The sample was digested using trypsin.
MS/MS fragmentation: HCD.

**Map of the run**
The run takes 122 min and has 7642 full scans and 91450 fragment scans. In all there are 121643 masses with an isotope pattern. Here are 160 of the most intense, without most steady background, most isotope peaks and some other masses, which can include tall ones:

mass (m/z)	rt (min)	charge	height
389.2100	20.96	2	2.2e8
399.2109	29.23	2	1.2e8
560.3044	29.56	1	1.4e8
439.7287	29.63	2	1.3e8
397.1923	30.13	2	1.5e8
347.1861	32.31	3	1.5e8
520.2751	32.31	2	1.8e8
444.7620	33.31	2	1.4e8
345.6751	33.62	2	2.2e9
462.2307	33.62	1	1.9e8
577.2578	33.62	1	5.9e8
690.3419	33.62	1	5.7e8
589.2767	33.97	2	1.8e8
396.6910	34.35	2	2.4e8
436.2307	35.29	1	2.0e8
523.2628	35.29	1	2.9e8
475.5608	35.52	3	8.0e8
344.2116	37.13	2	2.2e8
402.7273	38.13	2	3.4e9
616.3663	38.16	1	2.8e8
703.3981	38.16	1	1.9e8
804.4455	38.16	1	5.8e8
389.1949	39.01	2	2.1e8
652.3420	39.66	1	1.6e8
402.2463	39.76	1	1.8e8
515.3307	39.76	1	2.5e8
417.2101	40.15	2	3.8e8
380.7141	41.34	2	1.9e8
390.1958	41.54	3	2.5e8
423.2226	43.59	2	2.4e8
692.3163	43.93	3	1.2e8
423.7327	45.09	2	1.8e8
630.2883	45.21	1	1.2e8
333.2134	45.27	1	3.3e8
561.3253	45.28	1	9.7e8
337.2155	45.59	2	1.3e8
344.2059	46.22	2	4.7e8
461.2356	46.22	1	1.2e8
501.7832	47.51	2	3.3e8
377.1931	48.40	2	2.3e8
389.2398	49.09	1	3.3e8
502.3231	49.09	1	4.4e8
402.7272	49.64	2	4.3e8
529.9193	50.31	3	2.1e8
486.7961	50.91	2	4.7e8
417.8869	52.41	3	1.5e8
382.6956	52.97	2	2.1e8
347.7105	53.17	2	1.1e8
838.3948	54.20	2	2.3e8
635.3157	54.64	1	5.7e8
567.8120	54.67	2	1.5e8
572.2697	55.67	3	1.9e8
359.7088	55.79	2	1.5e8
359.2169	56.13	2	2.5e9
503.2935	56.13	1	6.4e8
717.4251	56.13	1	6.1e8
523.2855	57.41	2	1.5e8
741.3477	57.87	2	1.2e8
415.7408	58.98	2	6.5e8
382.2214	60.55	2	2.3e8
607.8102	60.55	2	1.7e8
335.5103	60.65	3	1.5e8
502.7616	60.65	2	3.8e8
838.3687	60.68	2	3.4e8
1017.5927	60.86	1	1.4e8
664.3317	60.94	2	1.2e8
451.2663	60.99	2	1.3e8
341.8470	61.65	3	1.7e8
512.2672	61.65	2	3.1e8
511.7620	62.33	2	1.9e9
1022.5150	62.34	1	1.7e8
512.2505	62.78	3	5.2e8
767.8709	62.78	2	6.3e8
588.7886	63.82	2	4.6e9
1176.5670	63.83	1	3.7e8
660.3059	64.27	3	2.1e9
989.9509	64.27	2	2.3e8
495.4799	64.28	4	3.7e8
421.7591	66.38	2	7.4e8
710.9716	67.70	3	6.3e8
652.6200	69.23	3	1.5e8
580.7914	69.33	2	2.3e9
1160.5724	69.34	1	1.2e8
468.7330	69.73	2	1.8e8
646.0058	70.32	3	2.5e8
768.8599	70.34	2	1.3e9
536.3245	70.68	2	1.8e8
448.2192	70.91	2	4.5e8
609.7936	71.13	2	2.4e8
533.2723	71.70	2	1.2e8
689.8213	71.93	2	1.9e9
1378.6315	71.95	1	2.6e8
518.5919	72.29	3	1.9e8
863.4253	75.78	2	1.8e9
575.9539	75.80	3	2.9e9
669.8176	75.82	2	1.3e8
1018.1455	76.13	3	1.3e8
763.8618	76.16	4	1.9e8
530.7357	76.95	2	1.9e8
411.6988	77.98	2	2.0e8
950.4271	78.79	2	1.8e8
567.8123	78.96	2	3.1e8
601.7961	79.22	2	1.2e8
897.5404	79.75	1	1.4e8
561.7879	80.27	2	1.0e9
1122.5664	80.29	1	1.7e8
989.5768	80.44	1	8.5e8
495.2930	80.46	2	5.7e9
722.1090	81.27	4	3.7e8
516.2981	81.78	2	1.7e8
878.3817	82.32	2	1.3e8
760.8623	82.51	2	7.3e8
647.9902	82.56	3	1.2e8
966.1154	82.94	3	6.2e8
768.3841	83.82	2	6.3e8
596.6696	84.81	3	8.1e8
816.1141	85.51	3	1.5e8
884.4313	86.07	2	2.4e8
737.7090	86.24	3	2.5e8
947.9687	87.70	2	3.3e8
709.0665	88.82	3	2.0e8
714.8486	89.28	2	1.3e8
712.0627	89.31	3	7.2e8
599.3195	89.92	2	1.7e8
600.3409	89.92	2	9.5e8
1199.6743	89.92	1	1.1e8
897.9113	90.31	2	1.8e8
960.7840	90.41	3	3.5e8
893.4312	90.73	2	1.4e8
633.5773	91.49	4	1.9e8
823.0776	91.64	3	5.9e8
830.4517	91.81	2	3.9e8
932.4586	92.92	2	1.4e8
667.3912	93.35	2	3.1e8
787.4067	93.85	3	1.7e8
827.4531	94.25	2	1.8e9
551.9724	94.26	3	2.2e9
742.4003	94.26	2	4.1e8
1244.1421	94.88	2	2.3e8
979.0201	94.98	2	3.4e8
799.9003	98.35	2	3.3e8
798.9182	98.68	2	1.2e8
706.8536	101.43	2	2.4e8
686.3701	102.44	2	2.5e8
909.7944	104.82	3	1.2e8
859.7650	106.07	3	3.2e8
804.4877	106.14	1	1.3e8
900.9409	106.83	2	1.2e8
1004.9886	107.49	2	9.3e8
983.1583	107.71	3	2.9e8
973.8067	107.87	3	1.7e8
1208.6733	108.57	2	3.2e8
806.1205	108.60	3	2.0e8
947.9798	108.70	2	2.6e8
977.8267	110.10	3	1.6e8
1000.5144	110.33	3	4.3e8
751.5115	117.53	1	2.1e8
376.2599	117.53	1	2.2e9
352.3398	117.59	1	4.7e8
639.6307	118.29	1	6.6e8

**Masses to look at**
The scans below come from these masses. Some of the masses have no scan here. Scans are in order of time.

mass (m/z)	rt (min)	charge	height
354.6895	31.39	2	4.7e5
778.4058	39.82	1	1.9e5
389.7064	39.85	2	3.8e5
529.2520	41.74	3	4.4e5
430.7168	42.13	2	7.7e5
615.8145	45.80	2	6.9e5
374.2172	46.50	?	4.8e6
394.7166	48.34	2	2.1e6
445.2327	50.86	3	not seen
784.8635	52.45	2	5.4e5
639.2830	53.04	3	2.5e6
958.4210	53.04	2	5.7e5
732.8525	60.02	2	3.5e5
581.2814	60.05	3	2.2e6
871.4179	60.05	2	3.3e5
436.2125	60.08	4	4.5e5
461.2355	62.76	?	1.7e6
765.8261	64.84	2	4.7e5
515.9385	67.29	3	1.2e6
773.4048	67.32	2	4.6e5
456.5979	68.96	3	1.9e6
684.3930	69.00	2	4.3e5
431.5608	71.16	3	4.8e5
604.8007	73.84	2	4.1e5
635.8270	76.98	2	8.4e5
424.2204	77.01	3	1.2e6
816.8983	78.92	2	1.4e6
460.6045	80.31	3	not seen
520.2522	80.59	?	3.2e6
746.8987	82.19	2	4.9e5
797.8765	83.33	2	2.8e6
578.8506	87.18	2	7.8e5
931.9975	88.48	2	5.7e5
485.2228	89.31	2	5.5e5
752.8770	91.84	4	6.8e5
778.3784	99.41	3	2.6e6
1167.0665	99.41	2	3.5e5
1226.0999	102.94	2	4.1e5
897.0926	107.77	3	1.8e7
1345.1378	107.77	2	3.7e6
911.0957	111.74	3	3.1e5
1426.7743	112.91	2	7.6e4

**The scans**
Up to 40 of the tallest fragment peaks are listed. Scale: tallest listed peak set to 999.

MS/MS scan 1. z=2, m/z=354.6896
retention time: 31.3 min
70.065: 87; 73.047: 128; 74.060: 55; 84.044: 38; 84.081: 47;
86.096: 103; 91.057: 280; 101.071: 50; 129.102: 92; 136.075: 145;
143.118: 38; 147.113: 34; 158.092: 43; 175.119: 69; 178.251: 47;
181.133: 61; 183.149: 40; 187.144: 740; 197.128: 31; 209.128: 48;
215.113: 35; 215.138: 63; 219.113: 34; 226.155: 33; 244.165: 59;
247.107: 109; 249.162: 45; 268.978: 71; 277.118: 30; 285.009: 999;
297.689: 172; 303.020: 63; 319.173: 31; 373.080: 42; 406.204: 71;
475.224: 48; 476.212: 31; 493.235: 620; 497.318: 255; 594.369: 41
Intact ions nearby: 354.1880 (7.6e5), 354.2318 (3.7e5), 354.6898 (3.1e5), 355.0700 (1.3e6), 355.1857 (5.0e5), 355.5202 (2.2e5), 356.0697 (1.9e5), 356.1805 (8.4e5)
Matches: {"TLSSSGR isolated at M+1": "95%"}
Peak identities: 175.119: y1 +R, 319.173: y3 +SG, 406.204: y4 +S, 493.235: y5 +S, 215.138: b2 +TL, 158.092: y1-17, 215.113: y2-17, 475.224: y5-18, 476.212: y5-17, 197.128: b2-18, 74.060: a1, 187.144: a2, 86.096: immonium L/I

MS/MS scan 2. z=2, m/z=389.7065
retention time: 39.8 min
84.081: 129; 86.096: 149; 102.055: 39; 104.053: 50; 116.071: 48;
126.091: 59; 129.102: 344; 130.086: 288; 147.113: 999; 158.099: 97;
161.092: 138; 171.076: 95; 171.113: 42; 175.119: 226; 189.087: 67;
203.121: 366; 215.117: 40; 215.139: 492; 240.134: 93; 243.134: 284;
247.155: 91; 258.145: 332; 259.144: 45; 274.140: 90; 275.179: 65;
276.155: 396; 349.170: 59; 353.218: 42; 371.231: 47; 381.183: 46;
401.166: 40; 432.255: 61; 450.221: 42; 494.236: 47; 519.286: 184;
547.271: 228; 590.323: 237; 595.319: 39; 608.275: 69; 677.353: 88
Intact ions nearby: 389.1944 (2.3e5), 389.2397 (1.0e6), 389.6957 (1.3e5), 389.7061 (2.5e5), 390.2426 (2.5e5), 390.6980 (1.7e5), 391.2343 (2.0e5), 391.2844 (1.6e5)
Matches: {"TSASSIGR": "99%"}
Peak identities: 175.119: y1 +R, 432.255: y4 +SIG, 519.286: y5 +S, 590.323: y6 +A, 677.353: y7 +S, 189.087: b2 +TS, 547.271: b6, 171.076: b2-18, 161.092: a2, 240.134: internal-SIG-18, 258.145: internal-SIG, 86.096: immonium L/I

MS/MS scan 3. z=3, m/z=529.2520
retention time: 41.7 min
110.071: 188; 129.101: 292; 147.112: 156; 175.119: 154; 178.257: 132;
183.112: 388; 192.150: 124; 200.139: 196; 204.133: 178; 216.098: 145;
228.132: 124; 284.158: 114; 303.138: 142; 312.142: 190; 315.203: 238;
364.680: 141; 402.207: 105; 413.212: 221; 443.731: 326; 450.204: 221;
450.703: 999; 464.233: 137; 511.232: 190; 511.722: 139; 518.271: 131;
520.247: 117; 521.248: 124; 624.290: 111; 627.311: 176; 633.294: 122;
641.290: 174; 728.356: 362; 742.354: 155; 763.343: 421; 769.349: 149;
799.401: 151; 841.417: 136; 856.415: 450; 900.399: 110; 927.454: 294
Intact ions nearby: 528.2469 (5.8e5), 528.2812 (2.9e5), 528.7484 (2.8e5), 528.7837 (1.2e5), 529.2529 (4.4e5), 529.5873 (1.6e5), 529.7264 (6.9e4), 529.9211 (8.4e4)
Matches: {"QVENTSAGATDVHEK": "99%"}
Peak identities: 147.112: y1 +K, 413.212: y3 +HE, 627.311: y5 +DV, 728.356: y6 +T, 364.680: y6(2+), 799.401: y7 +A, 856.415: y8 +G, 927.454: y9 +A, 464.233: y9(2+), 228.132: b2 +QV, 129.101: y1-18, 641.290: b6-18, 769.349: b8-18, 200.139: a2, 216.098: internal-SAG, 110.071: immonium H

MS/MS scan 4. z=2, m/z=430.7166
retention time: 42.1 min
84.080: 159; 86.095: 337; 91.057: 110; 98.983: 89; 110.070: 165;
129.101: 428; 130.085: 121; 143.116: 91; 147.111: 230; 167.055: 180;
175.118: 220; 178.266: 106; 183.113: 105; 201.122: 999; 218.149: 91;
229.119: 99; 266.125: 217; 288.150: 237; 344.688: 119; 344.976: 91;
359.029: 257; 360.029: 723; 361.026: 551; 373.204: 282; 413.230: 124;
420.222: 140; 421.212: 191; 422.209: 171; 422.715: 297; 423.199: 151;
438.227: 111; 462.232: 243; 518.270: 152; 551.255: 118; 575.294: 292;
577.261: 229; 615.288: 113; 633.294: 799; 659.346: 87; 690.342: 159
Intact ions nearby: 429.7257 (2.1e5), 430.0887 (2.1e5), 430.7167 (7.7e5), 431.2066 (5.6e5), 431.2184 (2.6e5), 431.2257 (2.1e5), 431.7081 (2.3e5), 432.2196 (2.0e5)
Matches: {"DGLHQYK": "95%"}
Peak identities: 147.111: y1 +K, 438.227: y3 +QY, 575.294: y4 +H, 288.150: y4(2+), 344.688: y5(2+) +L, 373.204: y6(2+) +G, 423.199: b4, 551.255: b5 +Q, 129.101: y1-18, 130.085: y1-17, 420.222: y3-18, 421.212: y3-17, 422.209: precursor-17(2+), 84.080: immonium K-17, 86.095: immonium L/I, 110.070: immonium H

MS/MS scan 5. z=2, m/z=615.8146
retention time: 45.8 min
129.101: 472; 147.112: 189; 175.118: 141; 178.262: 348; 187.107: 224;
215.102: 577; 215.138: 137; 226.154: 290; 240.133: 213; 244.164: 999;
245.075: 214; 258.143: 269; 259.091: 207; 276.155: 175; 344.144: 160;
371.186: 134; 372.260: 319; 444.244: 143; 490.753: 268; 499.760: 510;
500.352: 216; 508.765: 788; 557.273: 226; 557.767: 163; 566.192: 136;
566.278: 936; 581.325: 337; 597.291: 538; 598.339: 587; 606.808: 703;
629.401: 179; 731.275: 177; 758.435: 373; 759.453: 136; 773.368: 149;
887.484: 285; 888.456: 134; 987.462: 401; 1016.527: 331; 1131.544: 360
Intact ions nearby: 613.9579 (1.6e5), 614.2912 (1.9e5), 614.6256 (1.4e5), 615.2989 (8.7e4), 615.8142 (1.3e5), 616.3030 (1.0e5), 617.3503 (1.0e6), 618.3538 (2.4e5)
Matches: {"VDEEEEKKPK": "99%"}
Peak identities: 147.112: y1 +K, 244.164: y2 +P, 372.260: y3 +K, 500.352: y4 +K, 629.401: y5 +E, 758.435: y6 +E, 887.484: y7 +E, 444.244: y7(2+), 1016.527: y8 +E, 508.765: y8(2+), 1131.544: y9 +D, 566.278: y9(2+), 215.102: b2 +VD, 344.144: b3 +E, 731.275: b6 +EEE, 987.462: b8 +KK, 129.101: y1-18, 226.154: y2-18, 499.760: y8-18(2+), 557.273: y9-18(2+), 557.767: y9-17(2+), 187.107: a2, 606.808: precursor-18(2+), 240.133: internal-EK-18, 245.075: internal-DE, 258.143: internal-EK, 259.091: internal-EE

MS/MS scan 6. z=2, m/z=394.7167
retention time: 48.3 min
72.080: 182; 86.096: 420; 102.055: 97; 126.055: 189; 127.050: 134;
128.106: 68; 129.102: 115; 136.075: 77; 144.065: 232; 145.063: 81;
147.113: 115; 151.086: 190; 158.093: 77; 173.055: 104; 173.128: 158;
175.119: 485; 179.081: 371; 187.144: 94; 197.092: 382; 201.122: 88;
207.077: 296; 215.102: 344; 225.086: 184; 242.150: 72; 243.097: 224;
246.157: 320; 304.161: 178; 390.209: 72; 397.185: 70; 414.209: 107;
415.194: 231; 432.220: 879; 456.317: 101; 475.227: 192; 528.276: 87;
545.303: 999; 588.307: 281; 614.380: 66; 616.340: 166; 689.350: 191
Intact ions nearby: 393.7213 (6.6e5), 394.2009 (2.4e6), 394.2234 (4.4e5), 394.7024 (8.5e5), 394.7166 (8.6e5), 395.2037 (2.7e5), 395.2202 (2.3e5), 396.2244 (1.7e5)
Matches: {"VTINGER": "90%", "VDVNVSR": "5%"}
More than one sequence is compatible with the scan.
Peak identities (best match): 175.119: y1 +R, 304.161: y2 +E, 475.227: y4 +NG, 588.307: y5 +I, 689.350: y6 +T, 201.122: b2 +VT, 158.093: y1-17, 173.128: a2, 72.080: immonium V, 86.096: immonium L/I, 102.055: immonium E

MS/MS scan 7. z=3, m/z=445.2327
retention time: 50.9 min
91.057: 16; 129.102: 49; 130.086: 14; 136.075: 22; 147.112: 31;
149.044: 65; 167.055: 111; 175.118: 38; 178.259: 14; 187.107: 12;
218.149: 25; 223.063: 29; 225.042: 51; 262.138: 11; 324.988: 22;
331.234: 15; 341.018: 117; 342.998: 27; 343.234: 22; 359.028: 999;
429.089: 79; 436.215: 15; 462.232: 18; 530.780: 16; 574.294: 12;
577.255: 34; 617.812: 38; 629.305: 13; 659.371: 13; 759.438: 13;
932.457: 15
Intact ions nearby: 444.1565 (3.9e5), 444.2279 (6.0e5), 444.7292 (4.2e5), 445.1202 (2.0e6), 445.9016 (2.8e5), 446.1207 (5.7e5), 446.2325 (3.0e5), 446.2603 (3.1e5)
Matches: {"VSSKEDEEVLAK": "90%"}
Peak identities: 147.112: y1 +K, 218.149: y2 +A, 331.234: y3 +L, 932.457: y8, 530.780: y9(2+) +K, 574.294: y10(2+) +S, 617.812: y11(2+) +S, 187.107: b2 +VS, 129.102: y1-18, 130.086: y1-17

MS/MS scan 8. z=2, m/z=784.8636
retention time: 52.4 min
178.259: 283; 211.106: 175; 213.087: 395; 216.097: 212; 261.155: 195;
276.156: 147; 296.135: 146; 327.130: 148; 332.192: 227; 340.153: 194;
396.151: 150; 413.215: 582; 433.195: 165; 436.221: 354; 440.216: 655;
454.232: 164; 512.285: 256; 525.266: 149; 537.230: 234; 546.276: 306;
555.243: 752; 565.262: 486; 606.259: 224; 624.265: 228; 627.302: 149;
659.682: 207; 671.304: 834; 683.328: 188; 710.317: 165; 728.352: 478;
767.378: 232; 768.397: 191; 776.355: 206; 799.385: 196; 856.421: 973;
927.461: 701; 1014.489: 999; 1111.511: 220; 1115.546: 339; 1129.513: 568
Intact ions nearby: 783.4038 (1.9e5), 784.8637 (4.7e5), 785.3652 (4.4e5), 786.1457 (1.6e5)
Compared with scan 3, the neutral mass is about 17.02 Da lighter. Shared peaks include that scan's y3, y5, y6, y7, y8 and y9. Moved by the same mass: scan 3's b2 to 211.106.
Matches: {"(pyro)-QVENTSAGATDVHEK": "99%"}
Peak identities: 276.156: y2 +EK, 413.215: y3 +H, 512.285: y4 +V, 627.302: y5 +D, 728.352: y6 +T, 799.385: y7 +A, 856.421: y8 +G, 927.461: y9 +A, 1014.489: y10 +S, 1115.546: y11 +T, 211.106: b2 +(pyro)-QV, 340.153: b3 +E, 555.243: b5 +NT, 671.304: y13-17(2+), 537.230: b5-18, 624.265: b6-18, 776.355: precursor-17(2+), 216.097: internal-NT

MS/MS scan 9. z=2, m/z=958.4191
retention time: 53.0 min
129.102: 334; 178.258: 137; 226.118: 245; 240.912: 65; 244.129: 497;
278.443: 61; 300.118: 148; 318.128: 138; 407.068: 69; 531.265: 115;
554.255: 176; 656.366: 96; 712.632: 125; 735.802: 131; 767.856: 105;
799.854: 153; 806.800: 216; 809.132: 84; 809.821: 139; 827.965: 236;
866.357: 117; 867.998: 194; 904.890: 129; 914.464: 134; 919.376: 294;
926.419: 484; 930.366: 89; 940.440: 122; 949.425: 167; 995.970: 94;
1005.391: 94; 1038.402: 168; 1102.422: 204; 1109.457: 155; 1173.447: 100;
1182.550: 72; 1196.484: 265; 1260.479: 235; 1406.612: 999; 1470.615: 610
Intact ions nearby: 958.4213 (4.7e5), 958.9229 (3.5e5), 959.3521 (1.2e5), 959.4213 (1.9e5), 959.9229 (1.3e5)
Matches: {"TTDKPLSAGDM(ox)NDEYSR": "90%"}
Peak identities: 554.255: y4, 930.366: y7 +M(ox)ND, 1102.422: y9 +GD, 1173.447: y10 +A, 1260.479: y11 +S, 1470.615: y13 +PL, 735.802: y13(2+), 799.854: y14(2+) +K, 318.128: b3 +TTD, 656.366: b6 +KPL, 1196.484: y11-64, 1406.612: y13-64, 767.856: y14-64(2+), 300.118: b3-18, 926.419: precursor-64(2+), 949.425: precursor-18(2+)

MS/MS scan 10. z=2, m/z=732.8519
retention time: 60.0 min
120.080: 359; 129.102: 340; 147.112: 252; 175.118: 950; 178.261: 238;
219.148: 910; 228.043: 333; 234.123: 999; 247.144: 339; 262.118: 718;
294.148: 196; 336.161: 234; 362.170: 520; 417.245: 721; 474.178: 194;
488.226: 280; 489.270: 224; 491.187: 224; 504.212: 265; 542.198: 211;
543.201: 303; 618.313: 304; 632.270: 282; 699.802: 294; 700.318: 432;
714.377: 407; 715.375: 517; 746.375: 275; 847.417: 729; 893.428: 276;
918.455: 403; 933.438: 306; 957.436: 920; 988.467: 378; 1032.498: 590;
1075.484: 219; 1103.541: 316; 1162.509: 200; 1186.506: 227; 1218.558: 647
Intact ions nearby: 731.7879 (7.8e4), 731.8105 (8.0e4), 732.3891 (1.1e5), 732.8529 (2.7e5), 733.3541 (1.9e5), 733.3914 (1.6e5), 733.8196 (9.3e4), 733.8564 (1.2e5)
Matches: {"VFDANATQEDVQK": "99%"}
Peak identities: 147.112: y1 +K, 489.270: y4 +DVQ, 618.313: y5 +E, 746.375: y6 +Q, 847.417: y7 +T, 918.455: y8 +A, 1032.498: y9 +N, 1103.541: y10 +A, 1218.558: y11 +D, 247.144: b2 +VF, 362.170: b3 +D, 129.102: y1-18, 219.148: a2, 120.080: immonium F

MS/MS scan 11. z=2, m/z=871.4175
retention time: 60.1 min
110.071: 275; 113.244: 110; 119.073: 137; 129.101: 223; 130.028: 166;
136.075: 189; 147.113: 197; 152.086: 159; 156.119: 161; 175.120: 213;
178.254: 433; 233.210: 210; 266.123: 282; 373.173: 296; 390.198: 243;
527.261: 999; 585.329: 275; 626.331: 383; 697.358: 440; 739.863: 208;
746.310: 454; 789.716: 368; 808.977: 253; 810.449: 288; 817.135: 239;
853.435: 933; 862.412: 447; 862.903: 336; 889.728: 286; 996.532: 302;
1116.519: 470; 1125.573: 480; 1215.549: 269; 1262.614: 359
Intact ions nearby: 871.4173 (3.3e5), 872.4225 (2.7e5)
Matches: {"YTSQHEWIAVHQDK": "99%"}
Peak identities: 147.113: y1 +K, 390.198: y3 +QD, 527.261: y4 +H, 626.331: y5 +V, 697.358: y6 +A, 810.449: y7 +I, 996.532: y8 +W, 1125.573: y9 +E, 1262.614: y10 +H, 746.310: b6, 1116.519: b9 +WIA, 129.101: y1-18, 373.173: y3-17, 862.412: precursor-18(2+), 862.903: precursor-17(2+), 266.123: internal-QH, 110.071: immonium H, 136.075: immonium Y

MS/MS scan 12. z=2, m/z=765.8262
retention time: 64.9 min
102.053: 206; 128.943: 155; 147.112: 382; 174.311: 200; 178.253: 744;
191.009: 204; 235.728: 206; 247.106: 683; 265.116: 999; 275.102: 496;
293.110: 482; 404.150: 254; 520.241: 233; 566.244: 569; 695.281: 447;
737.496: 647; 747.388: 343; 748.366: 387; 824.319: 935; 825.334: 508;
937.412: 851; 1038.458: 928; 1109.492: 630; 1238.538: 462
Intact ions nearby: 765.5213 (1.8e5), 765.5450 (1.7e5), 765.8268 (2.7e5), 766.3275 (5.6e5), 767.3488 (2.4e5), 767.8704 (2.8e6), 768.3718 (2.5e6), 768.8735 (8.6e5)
Matches: {"EYEATLEEC[+71.0371]C[+71.0371]AK": "90%"}
Peak identities: 147.112: y1 +K, 566.244: y4 +C[+71.0371]C[+71.0371]A, 695.281: y5 +E, 824.319: y6 +E, 937.412: y7 +L, 1038.458: y8 +T, 1109.492: y9 +A, 1238.538: y10 +E, 293.110: b2 +EY, 275.102: b2-18, 404.150: b3-18, 102.053: a1, 265.116: a2

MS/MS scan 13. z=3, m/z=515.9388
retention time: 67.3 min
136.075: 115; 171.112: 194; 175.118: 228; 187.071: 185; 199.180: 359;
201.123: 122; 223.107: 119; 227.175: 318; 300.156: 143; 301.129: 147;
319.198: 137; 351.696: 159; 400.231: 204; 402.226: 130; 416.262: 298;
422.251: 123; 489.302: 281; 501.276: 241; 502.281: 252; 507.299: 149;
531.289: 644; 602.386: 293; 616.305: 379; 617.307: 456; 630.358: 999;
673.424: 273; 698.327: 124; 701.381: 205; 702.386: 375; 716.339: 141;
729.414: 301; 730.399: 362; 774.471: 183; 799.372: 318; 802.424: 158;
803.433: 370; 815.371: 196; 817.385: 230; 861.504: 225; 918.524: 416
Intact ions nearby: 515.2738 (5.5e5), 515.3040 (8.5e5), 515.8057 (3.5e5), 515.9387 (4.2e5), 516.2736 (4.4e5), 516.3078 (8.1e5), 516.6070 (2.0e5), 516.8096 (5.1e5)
Matches: {"YHTVGSATVVDLQR": "99%"}
Peak identities: 175.118: y1 +R, 416.262: y3 +LQ, 531.289: y4 +D, 630.358: y5 +V, 301.129: b2 +YH, 716.339: b7, 817.385: b8 +T, 698.327: b7-18, 799.372: b8-18, 136.075: immonium Y

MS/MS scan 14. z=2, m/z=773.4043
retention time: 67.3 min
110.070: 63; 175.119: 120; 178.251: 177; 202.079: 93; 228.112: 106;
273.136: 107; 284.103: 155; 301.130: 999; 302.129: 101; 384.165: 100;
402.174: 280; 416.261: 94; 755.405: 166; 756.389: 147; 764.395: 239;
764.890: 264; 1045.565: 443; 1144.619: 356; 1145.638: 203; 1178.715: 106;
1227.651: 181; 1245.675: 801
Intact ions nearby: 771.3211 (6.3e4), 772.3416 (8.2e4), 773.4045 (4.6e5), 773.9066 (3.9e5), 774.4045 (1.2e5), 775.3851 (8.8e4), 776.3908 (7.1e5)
The same neutral mass as scan 13, at another charge and at about the same time. The peaks in common include scan 13's b2, y1 and y3.
Matches: {"YHTVGSATVVDLQR": "90%"}
Peak identities: 175.119: y1 +R, 416.261: y3 +LQ, 1045.565: y10, 1144.619: y11 +V, 1245.675: y12 +T, 301.130: b2 +YH, 402.174: b3 +T, 384.165: b3-18, 273.136: a2, 764.395: precursor-18(2+), 764.890: precursor-17(2+), 110.070: immonium H

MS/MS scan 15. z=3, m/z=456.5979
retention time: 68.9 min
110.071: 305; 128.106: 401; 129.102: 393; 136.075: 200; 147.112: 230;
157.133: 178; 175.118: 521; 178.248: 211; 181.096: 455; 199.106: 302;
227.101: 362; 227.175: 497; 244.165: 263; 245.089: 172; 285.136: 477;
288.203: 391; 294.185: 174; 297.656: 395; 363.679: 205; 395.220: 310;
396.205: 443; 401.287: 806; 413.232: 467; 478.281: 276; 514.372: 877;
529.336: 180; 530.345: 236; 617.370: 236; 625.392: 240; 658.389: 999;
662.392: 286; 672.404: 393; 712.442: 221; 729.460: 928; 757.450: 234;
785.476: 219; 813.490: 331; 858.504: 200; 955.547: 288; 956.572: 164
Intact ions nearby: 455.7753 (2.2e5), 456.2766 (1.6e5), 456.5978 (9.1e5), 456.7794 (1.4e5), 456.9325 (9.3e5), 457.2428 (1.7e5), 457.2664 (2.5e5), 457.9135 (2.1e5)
Matches: {"KFHPESQLLLR": "99%"}
Peak identities: 175.118: y1 +R, 288.203: y2 +L, 401.287: y3 +L, 514.372: y4 +L, 729.460: y6 +SQ, 858.504: y7 +E, 955.547: y8 +P, 478.281: y8(2+), 413.232: b3 +KFH, 363.679: b6(2+) +PES, 625.392: y5-17, 712.442: y6-17, 395.220: b3-18, 396.205: b3-17, 199.106: internal-PE-28, 227.101: internal-PE, 227.175: internal-LL, 285.136: internal-FH, 110.071: immonium H

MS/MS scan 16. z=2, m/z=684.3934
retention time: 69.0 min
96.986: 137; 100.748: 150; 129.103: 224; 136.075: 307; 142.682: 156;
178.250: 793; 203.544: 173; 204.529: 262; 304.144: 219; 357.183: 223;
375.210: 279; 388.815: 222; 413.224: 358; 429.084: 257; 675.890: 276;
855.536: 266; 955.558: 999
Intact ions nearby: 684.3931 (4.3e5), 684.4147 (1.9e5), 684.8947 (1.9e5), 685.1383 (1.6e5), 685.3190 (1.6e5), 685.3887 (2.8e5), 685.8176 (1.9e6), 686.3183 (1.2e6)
Matches: {"KFHPESQLLLR": "60%"}
Peak identities: 955.558: y8, 413.224: b3 +KFH, 675.890: precursor-17(2+)

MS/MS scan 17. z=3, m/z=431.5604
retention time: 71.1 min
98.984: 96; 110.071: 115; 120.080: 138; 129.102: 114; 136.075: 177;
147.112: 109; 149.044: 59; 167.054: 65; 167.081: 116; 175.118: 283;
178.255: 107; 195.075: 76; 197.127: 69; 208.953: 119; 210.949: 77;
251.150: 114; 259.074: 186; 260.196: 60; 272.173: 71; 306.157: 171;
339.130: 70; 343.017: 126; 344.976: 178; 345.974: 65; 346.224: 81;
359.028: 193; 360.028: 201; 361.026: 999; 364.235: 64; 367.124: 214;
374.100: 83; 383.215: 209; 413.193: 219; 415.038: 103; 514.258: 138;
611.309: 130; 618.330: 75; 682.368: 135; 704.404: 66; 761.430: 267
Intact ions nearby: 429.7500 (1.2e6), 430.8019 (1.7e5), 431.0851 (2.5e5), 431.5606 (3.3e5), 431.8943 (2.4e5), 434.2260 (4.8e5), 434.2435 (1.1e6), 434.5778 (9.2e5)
Matches: {"HLIFGNPMAHR": "99%"}
Peak identities: 175.118: y1 +R, 383.215: y3 +AH, 514.258: y4 +M, 611.309: y5 +P, 306.157: y5(2+), 251.150: b2 +HL, 364.235: b3 +I, 682.368: b6 +FGN, 346.224: b3-18, 110.071: immonium H, 120.080: immonium F

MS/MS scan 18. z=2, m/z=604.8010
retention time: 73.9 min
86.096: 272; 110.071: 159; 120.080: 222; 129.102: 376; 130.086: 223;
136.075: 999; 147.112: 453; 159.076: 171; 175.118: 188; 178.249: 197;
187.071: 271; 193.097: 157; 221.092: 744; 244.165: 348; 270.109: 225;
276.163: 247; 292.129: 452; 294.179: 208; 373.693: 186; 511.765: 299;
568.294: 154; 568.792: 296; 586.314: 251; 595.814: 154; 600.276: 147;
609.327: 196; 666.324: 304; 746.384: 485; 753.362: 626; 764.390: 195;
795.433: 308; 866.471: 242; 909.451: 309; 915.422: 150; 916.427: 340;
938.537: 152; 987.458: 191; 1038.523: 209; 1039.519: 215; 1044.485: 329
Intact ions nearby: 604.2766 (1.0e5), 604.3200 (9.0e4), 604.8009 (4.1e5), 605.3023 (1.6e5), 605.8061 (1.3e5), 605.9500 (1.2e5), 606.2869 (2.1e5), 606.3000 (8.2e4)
Matches: {"GELYHDSIFK": "99%"}
Peak identities: 147.112: y1 +K, 294.179: y2 +F, 609.327: y5 +DSI, 746.384: y6 +H, 373.693: y6(2+), 909.451: y7 +Y, 511.765: y8(2+) +L, 187.071: b2 +GE, 600.276: b5 +LYH, 915.422: b8 +DSI, 129.102: y1-18, 130.086: y1-17, 1044.485: b9-18, 159.076: a2, 86.096: immonium L/I, 110.071: immonium H, 120.080: immonium F, 136.075: immonium Y

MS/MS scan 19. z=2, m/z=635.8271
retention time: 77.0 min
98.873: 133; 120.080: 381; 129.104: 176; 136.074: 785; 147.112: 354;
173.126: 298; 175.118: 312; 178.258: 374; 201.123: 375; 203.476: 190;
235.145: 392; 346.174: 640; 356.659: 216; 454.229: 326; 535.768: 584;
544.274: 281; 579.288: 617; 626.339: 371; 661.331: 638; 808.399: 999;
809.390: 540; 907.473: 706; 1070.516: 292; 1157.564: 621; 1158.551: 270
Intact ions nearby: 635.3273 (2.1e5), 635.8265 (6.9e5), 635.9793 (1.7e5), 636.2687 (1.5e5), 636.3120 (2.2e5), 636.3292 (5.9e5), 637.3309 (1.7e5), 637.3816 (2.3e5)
Matches: {"ISYVFHETFK": "99%"}
Peak identities: 147.112: y1 +K, 661.331: y5, 808.399: y6 +F, 907.473: y7 +V, 454.229: y7(2+), 1070.516: y8 +Y, 535.768: y8(2+), 1157.564: y9 +S, 579.288: y9(2+), 201.123: b2 +IS, 346.174: b3-18, 173.126: a2, 120.080: immonium F, 136.074: immonium Y

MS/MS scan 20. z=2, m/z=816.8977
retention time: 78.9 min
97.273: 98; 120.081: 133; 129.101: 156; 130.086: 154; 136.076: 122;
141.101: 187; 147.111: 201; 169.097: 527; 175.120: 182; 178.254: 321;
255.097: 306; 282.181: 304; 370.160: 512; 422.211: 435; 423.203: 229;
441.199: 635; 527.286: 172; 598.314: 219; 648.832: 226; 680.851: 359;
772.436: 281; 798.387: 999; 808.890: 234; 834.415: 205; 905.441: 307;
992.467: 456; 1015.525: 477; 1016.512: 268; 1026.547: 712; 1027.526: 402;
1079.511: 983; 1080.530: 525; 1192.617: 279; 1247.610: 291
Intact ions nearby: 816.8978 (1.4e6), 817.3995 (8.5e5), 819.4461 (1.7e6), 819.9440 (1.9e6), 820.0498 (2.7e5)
Matches: {"(ac)-TEPALSSANNALM(ox)QK": "99%"}
Peak identities: 147.111: y1 +K, 422.211: y3 +M(ox)Q, 834.415: y7, 905.441: y8 +A, 992.467: y9 +S, 1079.511: y10 +S, 1192.617: y11 +L, 680.851: y13(2+) +PA, 370.160: b3 +(ac)-TEP, 441.199: b4 +A, 129.101: y1-18, 130.086: y1-17, 255.097: b2-18, 141.101: internal-PA-28, 169.097: internal-PA, 282.181: internal-PAL, 527.286: internal-PALSSA

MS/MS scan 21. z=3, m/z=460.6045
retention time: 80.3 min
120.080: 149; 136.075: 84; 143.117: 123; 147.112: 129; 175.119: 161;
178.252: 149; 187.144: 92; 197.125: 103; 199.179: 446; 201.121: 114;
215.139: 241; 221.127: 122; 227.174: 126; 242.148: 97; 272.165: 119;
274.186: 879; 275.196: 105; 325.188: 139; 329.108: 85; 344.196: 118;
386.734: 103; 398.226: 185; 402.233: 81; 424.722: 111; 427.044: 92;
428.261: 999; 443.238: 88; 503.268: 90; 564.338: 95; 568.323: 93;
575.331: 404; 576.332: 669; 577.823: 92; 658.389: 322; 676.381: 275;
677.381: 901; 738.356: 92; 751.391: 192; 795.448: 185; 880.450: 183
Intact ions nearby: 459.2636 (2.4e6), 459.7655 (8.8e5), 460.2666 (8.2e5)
Matches: {"LLTGSIHGIVDVR": "90%"}
Peak identities: 175.119: y1 +R, 274.186: y2 +V, 658.389: y6, 795.448: y7 +H, 398.226: y7(2+), 227.174: b2 +LL, 199.179: a2

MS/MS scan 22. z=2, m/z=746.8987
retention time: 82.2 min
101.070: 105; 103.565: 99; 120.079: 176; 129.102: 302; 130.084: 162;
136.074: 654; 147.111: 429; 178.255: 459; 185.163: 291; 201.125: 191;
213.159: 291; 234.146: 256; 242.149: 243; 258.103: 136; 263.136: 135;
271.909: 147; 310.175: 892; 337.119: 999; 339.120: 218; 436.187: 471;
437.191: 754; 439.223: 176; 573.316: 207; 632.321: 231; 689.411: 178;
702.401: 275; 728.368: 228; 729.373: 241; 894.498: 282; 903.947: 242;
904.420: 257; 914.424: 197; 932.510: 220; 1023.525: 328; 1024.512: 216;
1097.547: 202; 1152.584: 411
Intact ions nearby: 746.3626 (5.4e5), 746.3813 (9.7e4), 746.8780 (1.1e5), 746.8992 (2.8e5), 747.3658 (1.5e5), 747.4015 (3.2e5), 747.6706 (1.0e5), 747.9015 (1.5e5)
Matches: {"VLQEELQTIEYK": "99%"}
Peak identities: 147.111: y1 +K, 310.175: y2 +Y, 439.223: y3 +E, 894.498: y7, 1023.525: y8 +E, 1152.584: y9 +E, 213.159: b2 +VL, 129.102: y1-18, 130.084: y1-17, 632.321: y10-17(2+), 185.163: a2, 101.070: immonium Q, 136.074: immonium Y

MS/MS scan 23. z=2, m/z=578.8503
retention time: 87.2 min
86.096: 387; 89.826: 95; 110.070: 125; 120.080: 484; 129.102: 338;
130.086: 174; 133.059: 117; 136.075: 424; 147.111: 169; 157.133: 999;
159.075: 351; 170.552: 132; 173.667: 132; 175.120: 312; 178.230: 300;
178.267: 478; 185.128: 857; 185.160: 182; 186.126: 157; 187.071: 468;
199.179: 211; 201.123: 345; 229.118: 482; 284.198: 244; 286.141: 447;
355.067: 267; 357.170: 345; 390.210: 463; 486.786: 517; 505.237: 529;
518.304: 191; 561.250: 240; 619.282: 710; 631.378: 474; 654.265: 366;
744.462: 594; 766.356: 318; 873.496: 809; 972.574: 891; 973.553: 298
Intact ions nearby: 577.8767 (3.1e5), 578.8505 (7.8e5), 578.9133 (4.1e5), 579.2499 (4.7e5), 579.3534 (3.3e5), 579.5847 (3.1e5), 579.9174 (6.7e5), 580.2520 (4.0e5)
Matches: {"AIVEIIDQKK": "99%"}
Peak identities: 147.111: y1 +K, 518.304: y4 +DQK, 631.378: y5 +I, 744.462: y6 +I, 873.496: y7 +E, 972.574: y8 +V, 486.786: y8(2+), 185.128: b2 +AI, 284.198: b3 +V, 129.102: y1-18, 130.086: y1-17, 157.133: a2, 201.123: internal-VE-28, 229.118: internal-VE, 86.096: immonium L/I

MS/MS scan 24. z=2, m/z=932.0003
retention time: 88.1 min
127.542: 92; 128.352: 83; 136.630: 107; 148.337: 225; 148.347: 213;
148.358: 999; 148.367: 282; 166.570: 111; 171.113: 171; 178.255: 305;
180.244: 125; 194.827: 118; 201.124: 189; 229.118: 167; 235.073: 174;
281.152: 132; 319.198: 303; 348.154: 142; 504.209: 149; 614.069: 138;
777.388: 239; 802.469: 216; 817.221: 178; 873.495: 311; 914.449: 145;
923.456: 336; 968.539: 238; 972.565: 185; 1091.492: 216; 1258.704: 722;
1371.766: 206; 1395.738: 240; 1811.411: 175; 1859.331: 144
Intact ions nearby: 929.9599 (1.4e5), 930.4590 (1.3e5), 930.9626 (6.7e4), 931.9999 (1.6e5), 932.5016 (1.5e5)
Matches: {"AVSSM(ox)ISAQVAAEGLIATK": "90%"}
Peak identities: 319.198: y3 +ATK, 802.469: y8, 873.495: y9 +A, 972.565: y10 +V, 1258.704: y13 +SAQ, 171.113: b2 +AV

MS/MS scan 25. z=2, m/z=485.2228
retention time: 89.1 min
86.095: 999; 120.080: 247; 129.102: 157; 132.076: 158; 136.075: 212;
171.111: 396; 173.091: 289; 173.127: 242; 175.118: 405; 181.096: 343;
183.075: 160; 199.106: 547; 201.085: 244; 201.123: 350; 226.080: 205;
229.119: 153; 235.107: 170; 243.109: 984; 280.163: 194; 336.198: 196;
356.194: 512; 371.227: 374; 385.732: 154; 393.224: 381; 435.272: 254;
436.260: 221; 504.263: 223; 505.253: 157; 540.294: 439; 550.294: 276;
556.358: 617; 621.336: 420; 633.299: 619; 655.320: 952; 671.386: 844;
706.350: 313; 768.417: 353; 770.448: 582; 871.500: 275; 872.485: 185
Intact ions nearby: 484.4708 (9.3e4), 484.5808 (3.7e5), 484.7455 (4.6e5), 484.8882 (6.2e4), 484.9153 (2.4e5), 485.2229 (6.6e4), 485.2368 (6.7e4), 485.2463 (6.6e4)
Matches: unassigned

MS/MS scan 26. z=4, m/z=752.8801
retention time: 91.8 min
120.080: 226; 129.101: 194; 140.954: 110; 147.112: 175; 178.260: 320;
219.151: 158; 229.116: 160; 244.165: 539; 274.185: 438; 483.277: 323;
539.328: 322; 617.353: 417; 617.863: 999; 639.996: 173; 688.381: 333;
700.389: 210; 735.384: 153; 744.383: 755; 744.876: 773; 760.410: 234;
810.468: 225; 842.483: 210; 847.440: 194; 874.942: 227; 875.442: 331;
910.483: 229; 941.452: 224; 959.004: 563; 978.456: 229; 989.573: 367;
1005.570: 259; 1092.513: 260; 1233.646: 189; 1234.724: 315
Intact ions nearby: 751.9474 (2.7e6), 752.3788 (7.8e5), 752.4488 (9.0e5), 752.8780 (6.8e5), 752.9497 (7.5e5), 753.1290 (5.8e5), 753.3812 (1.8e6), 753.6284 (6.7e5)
Matches: {"ADLNKAFSMNPAFQTSHTFSIGSQALPK": "90%"}
Peak identities: 147.112: y1 +K, 244.165: y2 +P, 700.389: y7, 874.942: y16(2+), 910.483: y17(2+) +A, 959.004: y18(2+) +P, 760.410: b7, 847.440: b8 +S, 978.456: b9 +M, 1092.513: b10 +N, 129.101: y1-18, 539.328: y5-17, 120.080: immonium F, 875.442: y16(2+) M+1

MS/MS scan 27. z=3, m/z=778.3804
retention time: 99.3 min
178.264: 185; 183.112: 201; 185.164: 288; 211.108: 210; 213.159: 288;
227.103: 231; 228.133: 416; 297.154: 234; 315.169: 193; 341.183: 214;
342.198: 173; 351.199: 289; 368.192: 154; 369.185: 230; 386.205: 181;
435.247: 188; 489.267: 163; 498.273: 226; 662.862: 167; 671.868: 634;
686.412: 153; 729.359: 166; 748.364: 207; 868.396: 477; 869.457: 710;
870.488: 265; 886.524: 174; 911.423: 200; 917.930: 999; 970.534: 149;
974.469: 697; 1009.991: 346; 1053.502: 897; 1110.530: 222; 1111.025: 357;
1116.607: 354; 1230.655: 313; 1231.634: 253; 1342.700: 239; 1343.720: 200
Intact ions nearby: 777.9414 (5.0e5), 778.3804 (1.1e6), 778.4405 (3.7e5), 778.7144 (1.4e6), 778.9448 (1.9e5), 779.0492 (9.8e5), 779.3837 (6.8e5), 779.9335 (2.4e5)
Matches: {"LNSAIVYDRDFQYSYFGFK": "99%"}
Peak identities: 351.199: y3 +GFK, 498.273: y4 +F, 748.364: y6 +SY, 911.423: y7 +Y, 729.359: y11(2+), 868.396: y13(2+) +YD, 917.930: y14(2+) +V, 974.469: y15(2+) +I, 1009.991: y16(2+) +A, 1053.502: y17(2+) +S, 1110.530: y18(2+) +N, 228.133: b2 +LN, 315.169: b3 +S, 386.205: b4 +A, 211.108: b2-17, 297.154: b3-18, 368.192: b4-18, 185.164: internal-IV-28, 213.159: internal-IV, 1111.025: y18(2+) M+1

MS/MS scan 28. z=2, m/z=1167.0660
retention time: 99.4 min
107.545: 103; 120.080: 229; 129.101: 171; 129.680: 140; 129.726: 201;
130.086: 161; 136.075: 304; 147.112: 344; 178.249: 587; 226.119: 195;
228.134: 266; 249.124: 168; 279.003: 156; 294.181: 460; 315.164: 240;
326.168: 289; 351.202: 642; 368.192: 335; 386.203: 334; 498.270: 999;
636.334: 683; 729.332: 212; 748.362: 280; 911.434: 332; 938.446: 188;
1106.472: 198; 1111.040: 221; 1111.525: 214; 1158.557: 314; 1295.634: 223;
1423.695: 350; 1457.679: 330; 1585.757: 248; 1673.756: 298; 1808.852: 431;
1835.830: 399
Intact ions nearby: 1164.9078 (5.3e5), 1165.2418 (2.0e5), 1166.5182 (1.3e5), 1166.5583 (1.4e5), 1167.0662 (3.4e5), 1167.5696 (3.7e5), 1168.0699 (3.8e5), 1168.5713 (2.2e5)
Same neutral mass as scan 27, in a different charge state and at about the same time. Shared peaks include that scan's b2, b3, b4, y3, y4, y6 and y7.
Matches: {"LNSAIVYDRDFQYSYFGFK": "99%"}
Peak identities: 147.112: y1 +K, 294.181: y2 +F, 351.202: y3 +G, 498.270: y4 +F, 748.362: y6 +SY, 911.434: y7 +Y, 1457.679: y11, 729.332: y11(2+), 228.134: b2 +LN, 315.164: b3 +S, 386.203: b4 +A, 1585.757: b13, 1835.830: b15 +SY, 129.101: y1-18, 130.086: y1-17, 368.192: b4-18, 1158.557: precursor-17(2+), 120.080: immonium F, 136.075: immonium Y

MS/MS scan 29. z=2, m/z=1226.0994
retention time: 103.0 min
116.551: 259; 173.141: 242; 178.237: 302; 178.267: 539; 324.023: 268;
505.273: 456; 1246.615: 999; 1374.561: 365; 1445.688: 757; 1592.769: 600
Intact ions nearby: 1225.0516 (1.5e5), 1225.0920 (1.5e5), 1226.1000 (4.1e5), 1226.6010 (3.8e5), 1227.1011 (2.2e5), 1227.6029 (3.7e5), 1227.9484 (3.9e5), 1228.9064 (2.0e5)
Matches: {"ALFANDNLFAQGNIDNDLSVSGR": "60%"}
Peak identities: 505.273: y5, 1246.615: y12, 1445.688: y14 +AQ, 1592.769: y15 +F

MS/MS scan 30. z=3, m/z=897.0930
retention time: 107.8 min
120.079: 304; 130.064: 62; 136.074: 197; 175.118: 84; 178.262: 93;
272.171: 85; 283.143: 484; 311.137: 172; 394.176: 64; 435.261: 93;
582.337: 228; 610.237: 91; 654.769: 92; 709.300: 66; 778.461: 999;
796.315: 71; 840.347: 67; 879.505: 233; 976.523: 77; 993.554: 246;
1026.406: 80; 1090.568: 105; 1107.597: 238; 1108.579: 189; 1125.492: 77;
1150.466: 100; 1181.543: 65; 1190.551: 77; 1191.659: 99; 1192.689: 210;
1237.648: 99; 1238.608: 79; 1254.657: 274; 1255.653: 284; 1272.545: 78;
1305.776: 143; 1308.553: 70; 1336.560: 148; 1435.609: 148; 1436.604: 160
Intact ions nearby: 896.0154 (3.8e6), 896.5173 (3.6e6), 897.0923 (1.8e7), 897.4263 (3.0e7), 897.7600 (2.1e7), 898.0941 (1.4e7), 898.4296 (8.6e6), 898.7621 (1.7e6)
Matches: {"FYTEWGNHDWVFNNTPVFFLR": "99%"}
Peak identities: 175.118: y1 +R, 582.337: y4 +FFL, 778.461: y6 +PV, 879.505: y7 +T, 993.554: y8 +N, 1107.597: y9 +N, 1254.657: y10 +F, 311.137: b2 +FY, 1150.466: b9, 1336.560: b10 +W, 1435.609: b11 +V, 976.523: y8-17, 1090.568: y9-17, 1237.648: y10-17, 1181.543: y19-17(2+), 394.176: b3-18, 709.300: b5-18, 840.347: b13-17(2+), 283.143: a2, 120.079: immonium F, 136.074: immonium Y, 1255.653: y10 M+1, 1436.604: b11 M+1

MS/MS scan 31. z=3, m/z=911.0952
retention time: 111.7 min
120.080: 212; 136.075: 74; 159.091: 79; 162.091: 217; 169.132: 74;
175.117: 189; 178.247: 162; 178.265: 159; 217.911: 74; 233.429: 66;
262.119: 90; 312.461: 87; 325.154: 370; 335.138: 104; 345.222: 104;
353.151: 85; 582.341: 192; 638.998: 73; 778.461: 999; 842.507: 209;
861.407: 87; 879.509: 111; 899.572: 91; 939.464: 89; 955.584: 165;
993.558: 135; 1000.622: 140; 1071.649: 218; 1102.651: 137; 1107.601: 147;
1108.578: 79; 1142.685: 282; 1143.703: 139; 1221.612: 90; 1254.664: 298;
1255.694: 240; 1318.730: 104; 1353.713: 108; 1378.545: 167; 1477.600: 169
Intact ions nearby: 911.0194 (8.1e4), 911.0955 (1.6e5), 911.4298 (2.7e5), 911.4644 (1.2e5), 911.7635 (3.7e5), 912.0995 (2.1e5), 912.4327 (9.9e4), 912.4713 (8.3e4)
Matches: {"(ac)-FYTEWGNHDWVFNNTPVFFLR": "35%"}
Peak identities: 175.117: y1 +R, 582.341: y4 +FFL, 778.461: y6 +PV, 879.509: y7 +T, 993.558: y8 +N, 1107.601: y9 +N, 1254.664: y10 +F, 1353.713: y11 +V, 353.151: b2 +(ac)-FY, 1378.545: b10, 1477.600: b11 +V, 335.138: b2-18, 162.091: a1, 325.154: a2, 262.119: internal-FN, 120.080: immonium F, 136.075: immonium Y, 159.091: immonium W

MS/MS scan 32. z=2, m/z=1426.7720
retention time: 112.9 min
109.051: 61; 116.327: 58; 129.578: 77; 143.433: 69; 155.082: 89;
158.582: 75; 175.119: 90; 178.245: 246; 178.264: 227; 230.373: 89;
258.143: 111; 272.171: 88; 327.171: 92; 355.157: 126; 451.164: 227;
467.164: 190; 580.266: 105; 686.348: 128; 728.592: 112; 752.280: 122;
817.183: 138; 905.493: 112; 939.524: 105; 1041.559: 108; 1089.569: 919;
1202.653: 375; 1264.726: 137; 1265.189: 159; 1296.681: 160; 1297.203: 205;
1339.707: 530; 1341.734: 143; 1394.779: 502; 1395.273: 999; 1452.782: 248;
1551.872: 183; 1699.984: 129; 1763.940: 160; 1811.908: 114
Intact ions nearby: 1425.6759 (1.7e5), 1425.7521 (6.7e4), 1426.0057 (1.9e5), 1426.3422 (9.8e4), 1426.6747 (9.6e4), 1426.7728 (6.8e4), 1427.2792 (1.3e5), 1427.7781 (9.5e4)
Matches: {"FLPAADALLEM(ox)IVLHLPSPVTAQAYR": "90%"}
Peak identities: 175.119: y1 +R, 905.493: y8, 1089.569: y10 +PS, 1202.653: y11 +L, 1339.707: y12 +H, 1452.782: y13 +L, 1551.872: y14 +V, 1296.681: y24(2+), 686.348: b7, 1041.559: b10 +LLE, 1699.984: b16-64, 1394.779: precursor-64(2+), 1395.273: precursor-64(2+) M+1

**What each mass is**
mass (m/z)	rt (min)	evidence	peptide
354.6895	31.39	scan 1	TLSSSGR isolated at M+1
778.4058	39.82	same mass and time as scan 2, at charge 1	TSASSIGR
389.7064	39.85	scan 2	TSASSIGR
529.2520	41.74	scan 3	QVENTSAGATDVHEK
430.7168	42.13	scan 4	DGLHQYK
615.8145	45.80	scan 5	VDEEEEKKPK
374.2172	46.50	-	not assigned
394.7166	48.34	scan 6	VTINGER
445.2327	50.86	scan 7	VSSKEDEEVLAK
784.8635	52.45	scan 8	(pyro)-QVENTSAGATDVHEK
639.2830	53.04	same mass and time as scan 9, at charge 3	TTDKPLSAGDM(ox)NDEYSR
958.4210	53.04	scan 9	TTDKPLSAGDM(ox)NDEYSR
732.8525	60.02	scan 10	VFDANATQEDVQK
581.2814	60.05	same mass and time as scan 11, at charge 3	YTSQHEWIAVHQDK
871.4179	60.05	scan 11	YTSQHEWIAVHQDK
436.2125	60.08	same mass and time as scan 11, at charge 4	YTSQHEWIAVHQDK
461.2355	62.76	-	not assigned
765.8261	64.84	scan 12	EYEATLEEC[+71.0371]C[+71.0371]AK
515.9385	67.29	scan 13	YHTVGSATVVDLQR
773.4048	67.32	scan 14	YHTVGSATVVDLQR
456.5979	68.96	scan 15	KFHPESQLLLR
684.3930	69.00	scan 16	KFHPESQLLLR (uncertain)
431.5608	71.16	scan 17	HLIFGNPMAHR
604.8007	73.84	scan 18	GELYHDSIFK
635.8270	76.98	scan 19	ISYVFHETFK
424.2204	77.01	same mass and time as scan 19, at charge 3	ISYVFHETFK
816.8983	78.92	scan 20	(ac)-TEPALSSANNALM(ox)QK
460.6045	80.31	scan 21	LLTGSIHGIVDVR
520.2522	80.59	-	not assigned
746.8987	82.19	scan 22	VLQEELQTIEYK
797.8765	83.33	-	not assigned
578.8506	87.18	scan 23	AIVEIIDQKK
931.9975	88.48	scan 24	AVSSM(ox)ISAQVAAEGLIATK
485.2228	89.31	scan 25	not assigned
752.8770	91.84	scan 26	ADLNKAFSMNPAFQTSHTFSIGSQALPK
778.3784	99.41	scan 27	LNSAIVYDRDFQYSYFGFK
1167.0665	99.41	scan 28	LNSAIVYDRDFQYSYFGFK
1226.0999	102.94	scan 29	ALFANDNLFAQGNIDNDLSVSGR (uncertain)
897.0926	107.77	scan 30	FYTEWGNHDWVFNNTPVFFLR
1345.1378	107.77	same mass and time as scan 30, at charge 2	FYTEWGNHDWVFNNTPVFFLR
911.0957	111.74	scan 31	(ac)-FYTEWGNHDWVFNNTPVFFLR (only a guess)
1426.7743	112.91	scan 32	FLPAADALLEM(ox)IVLHLPSPVTAQAYR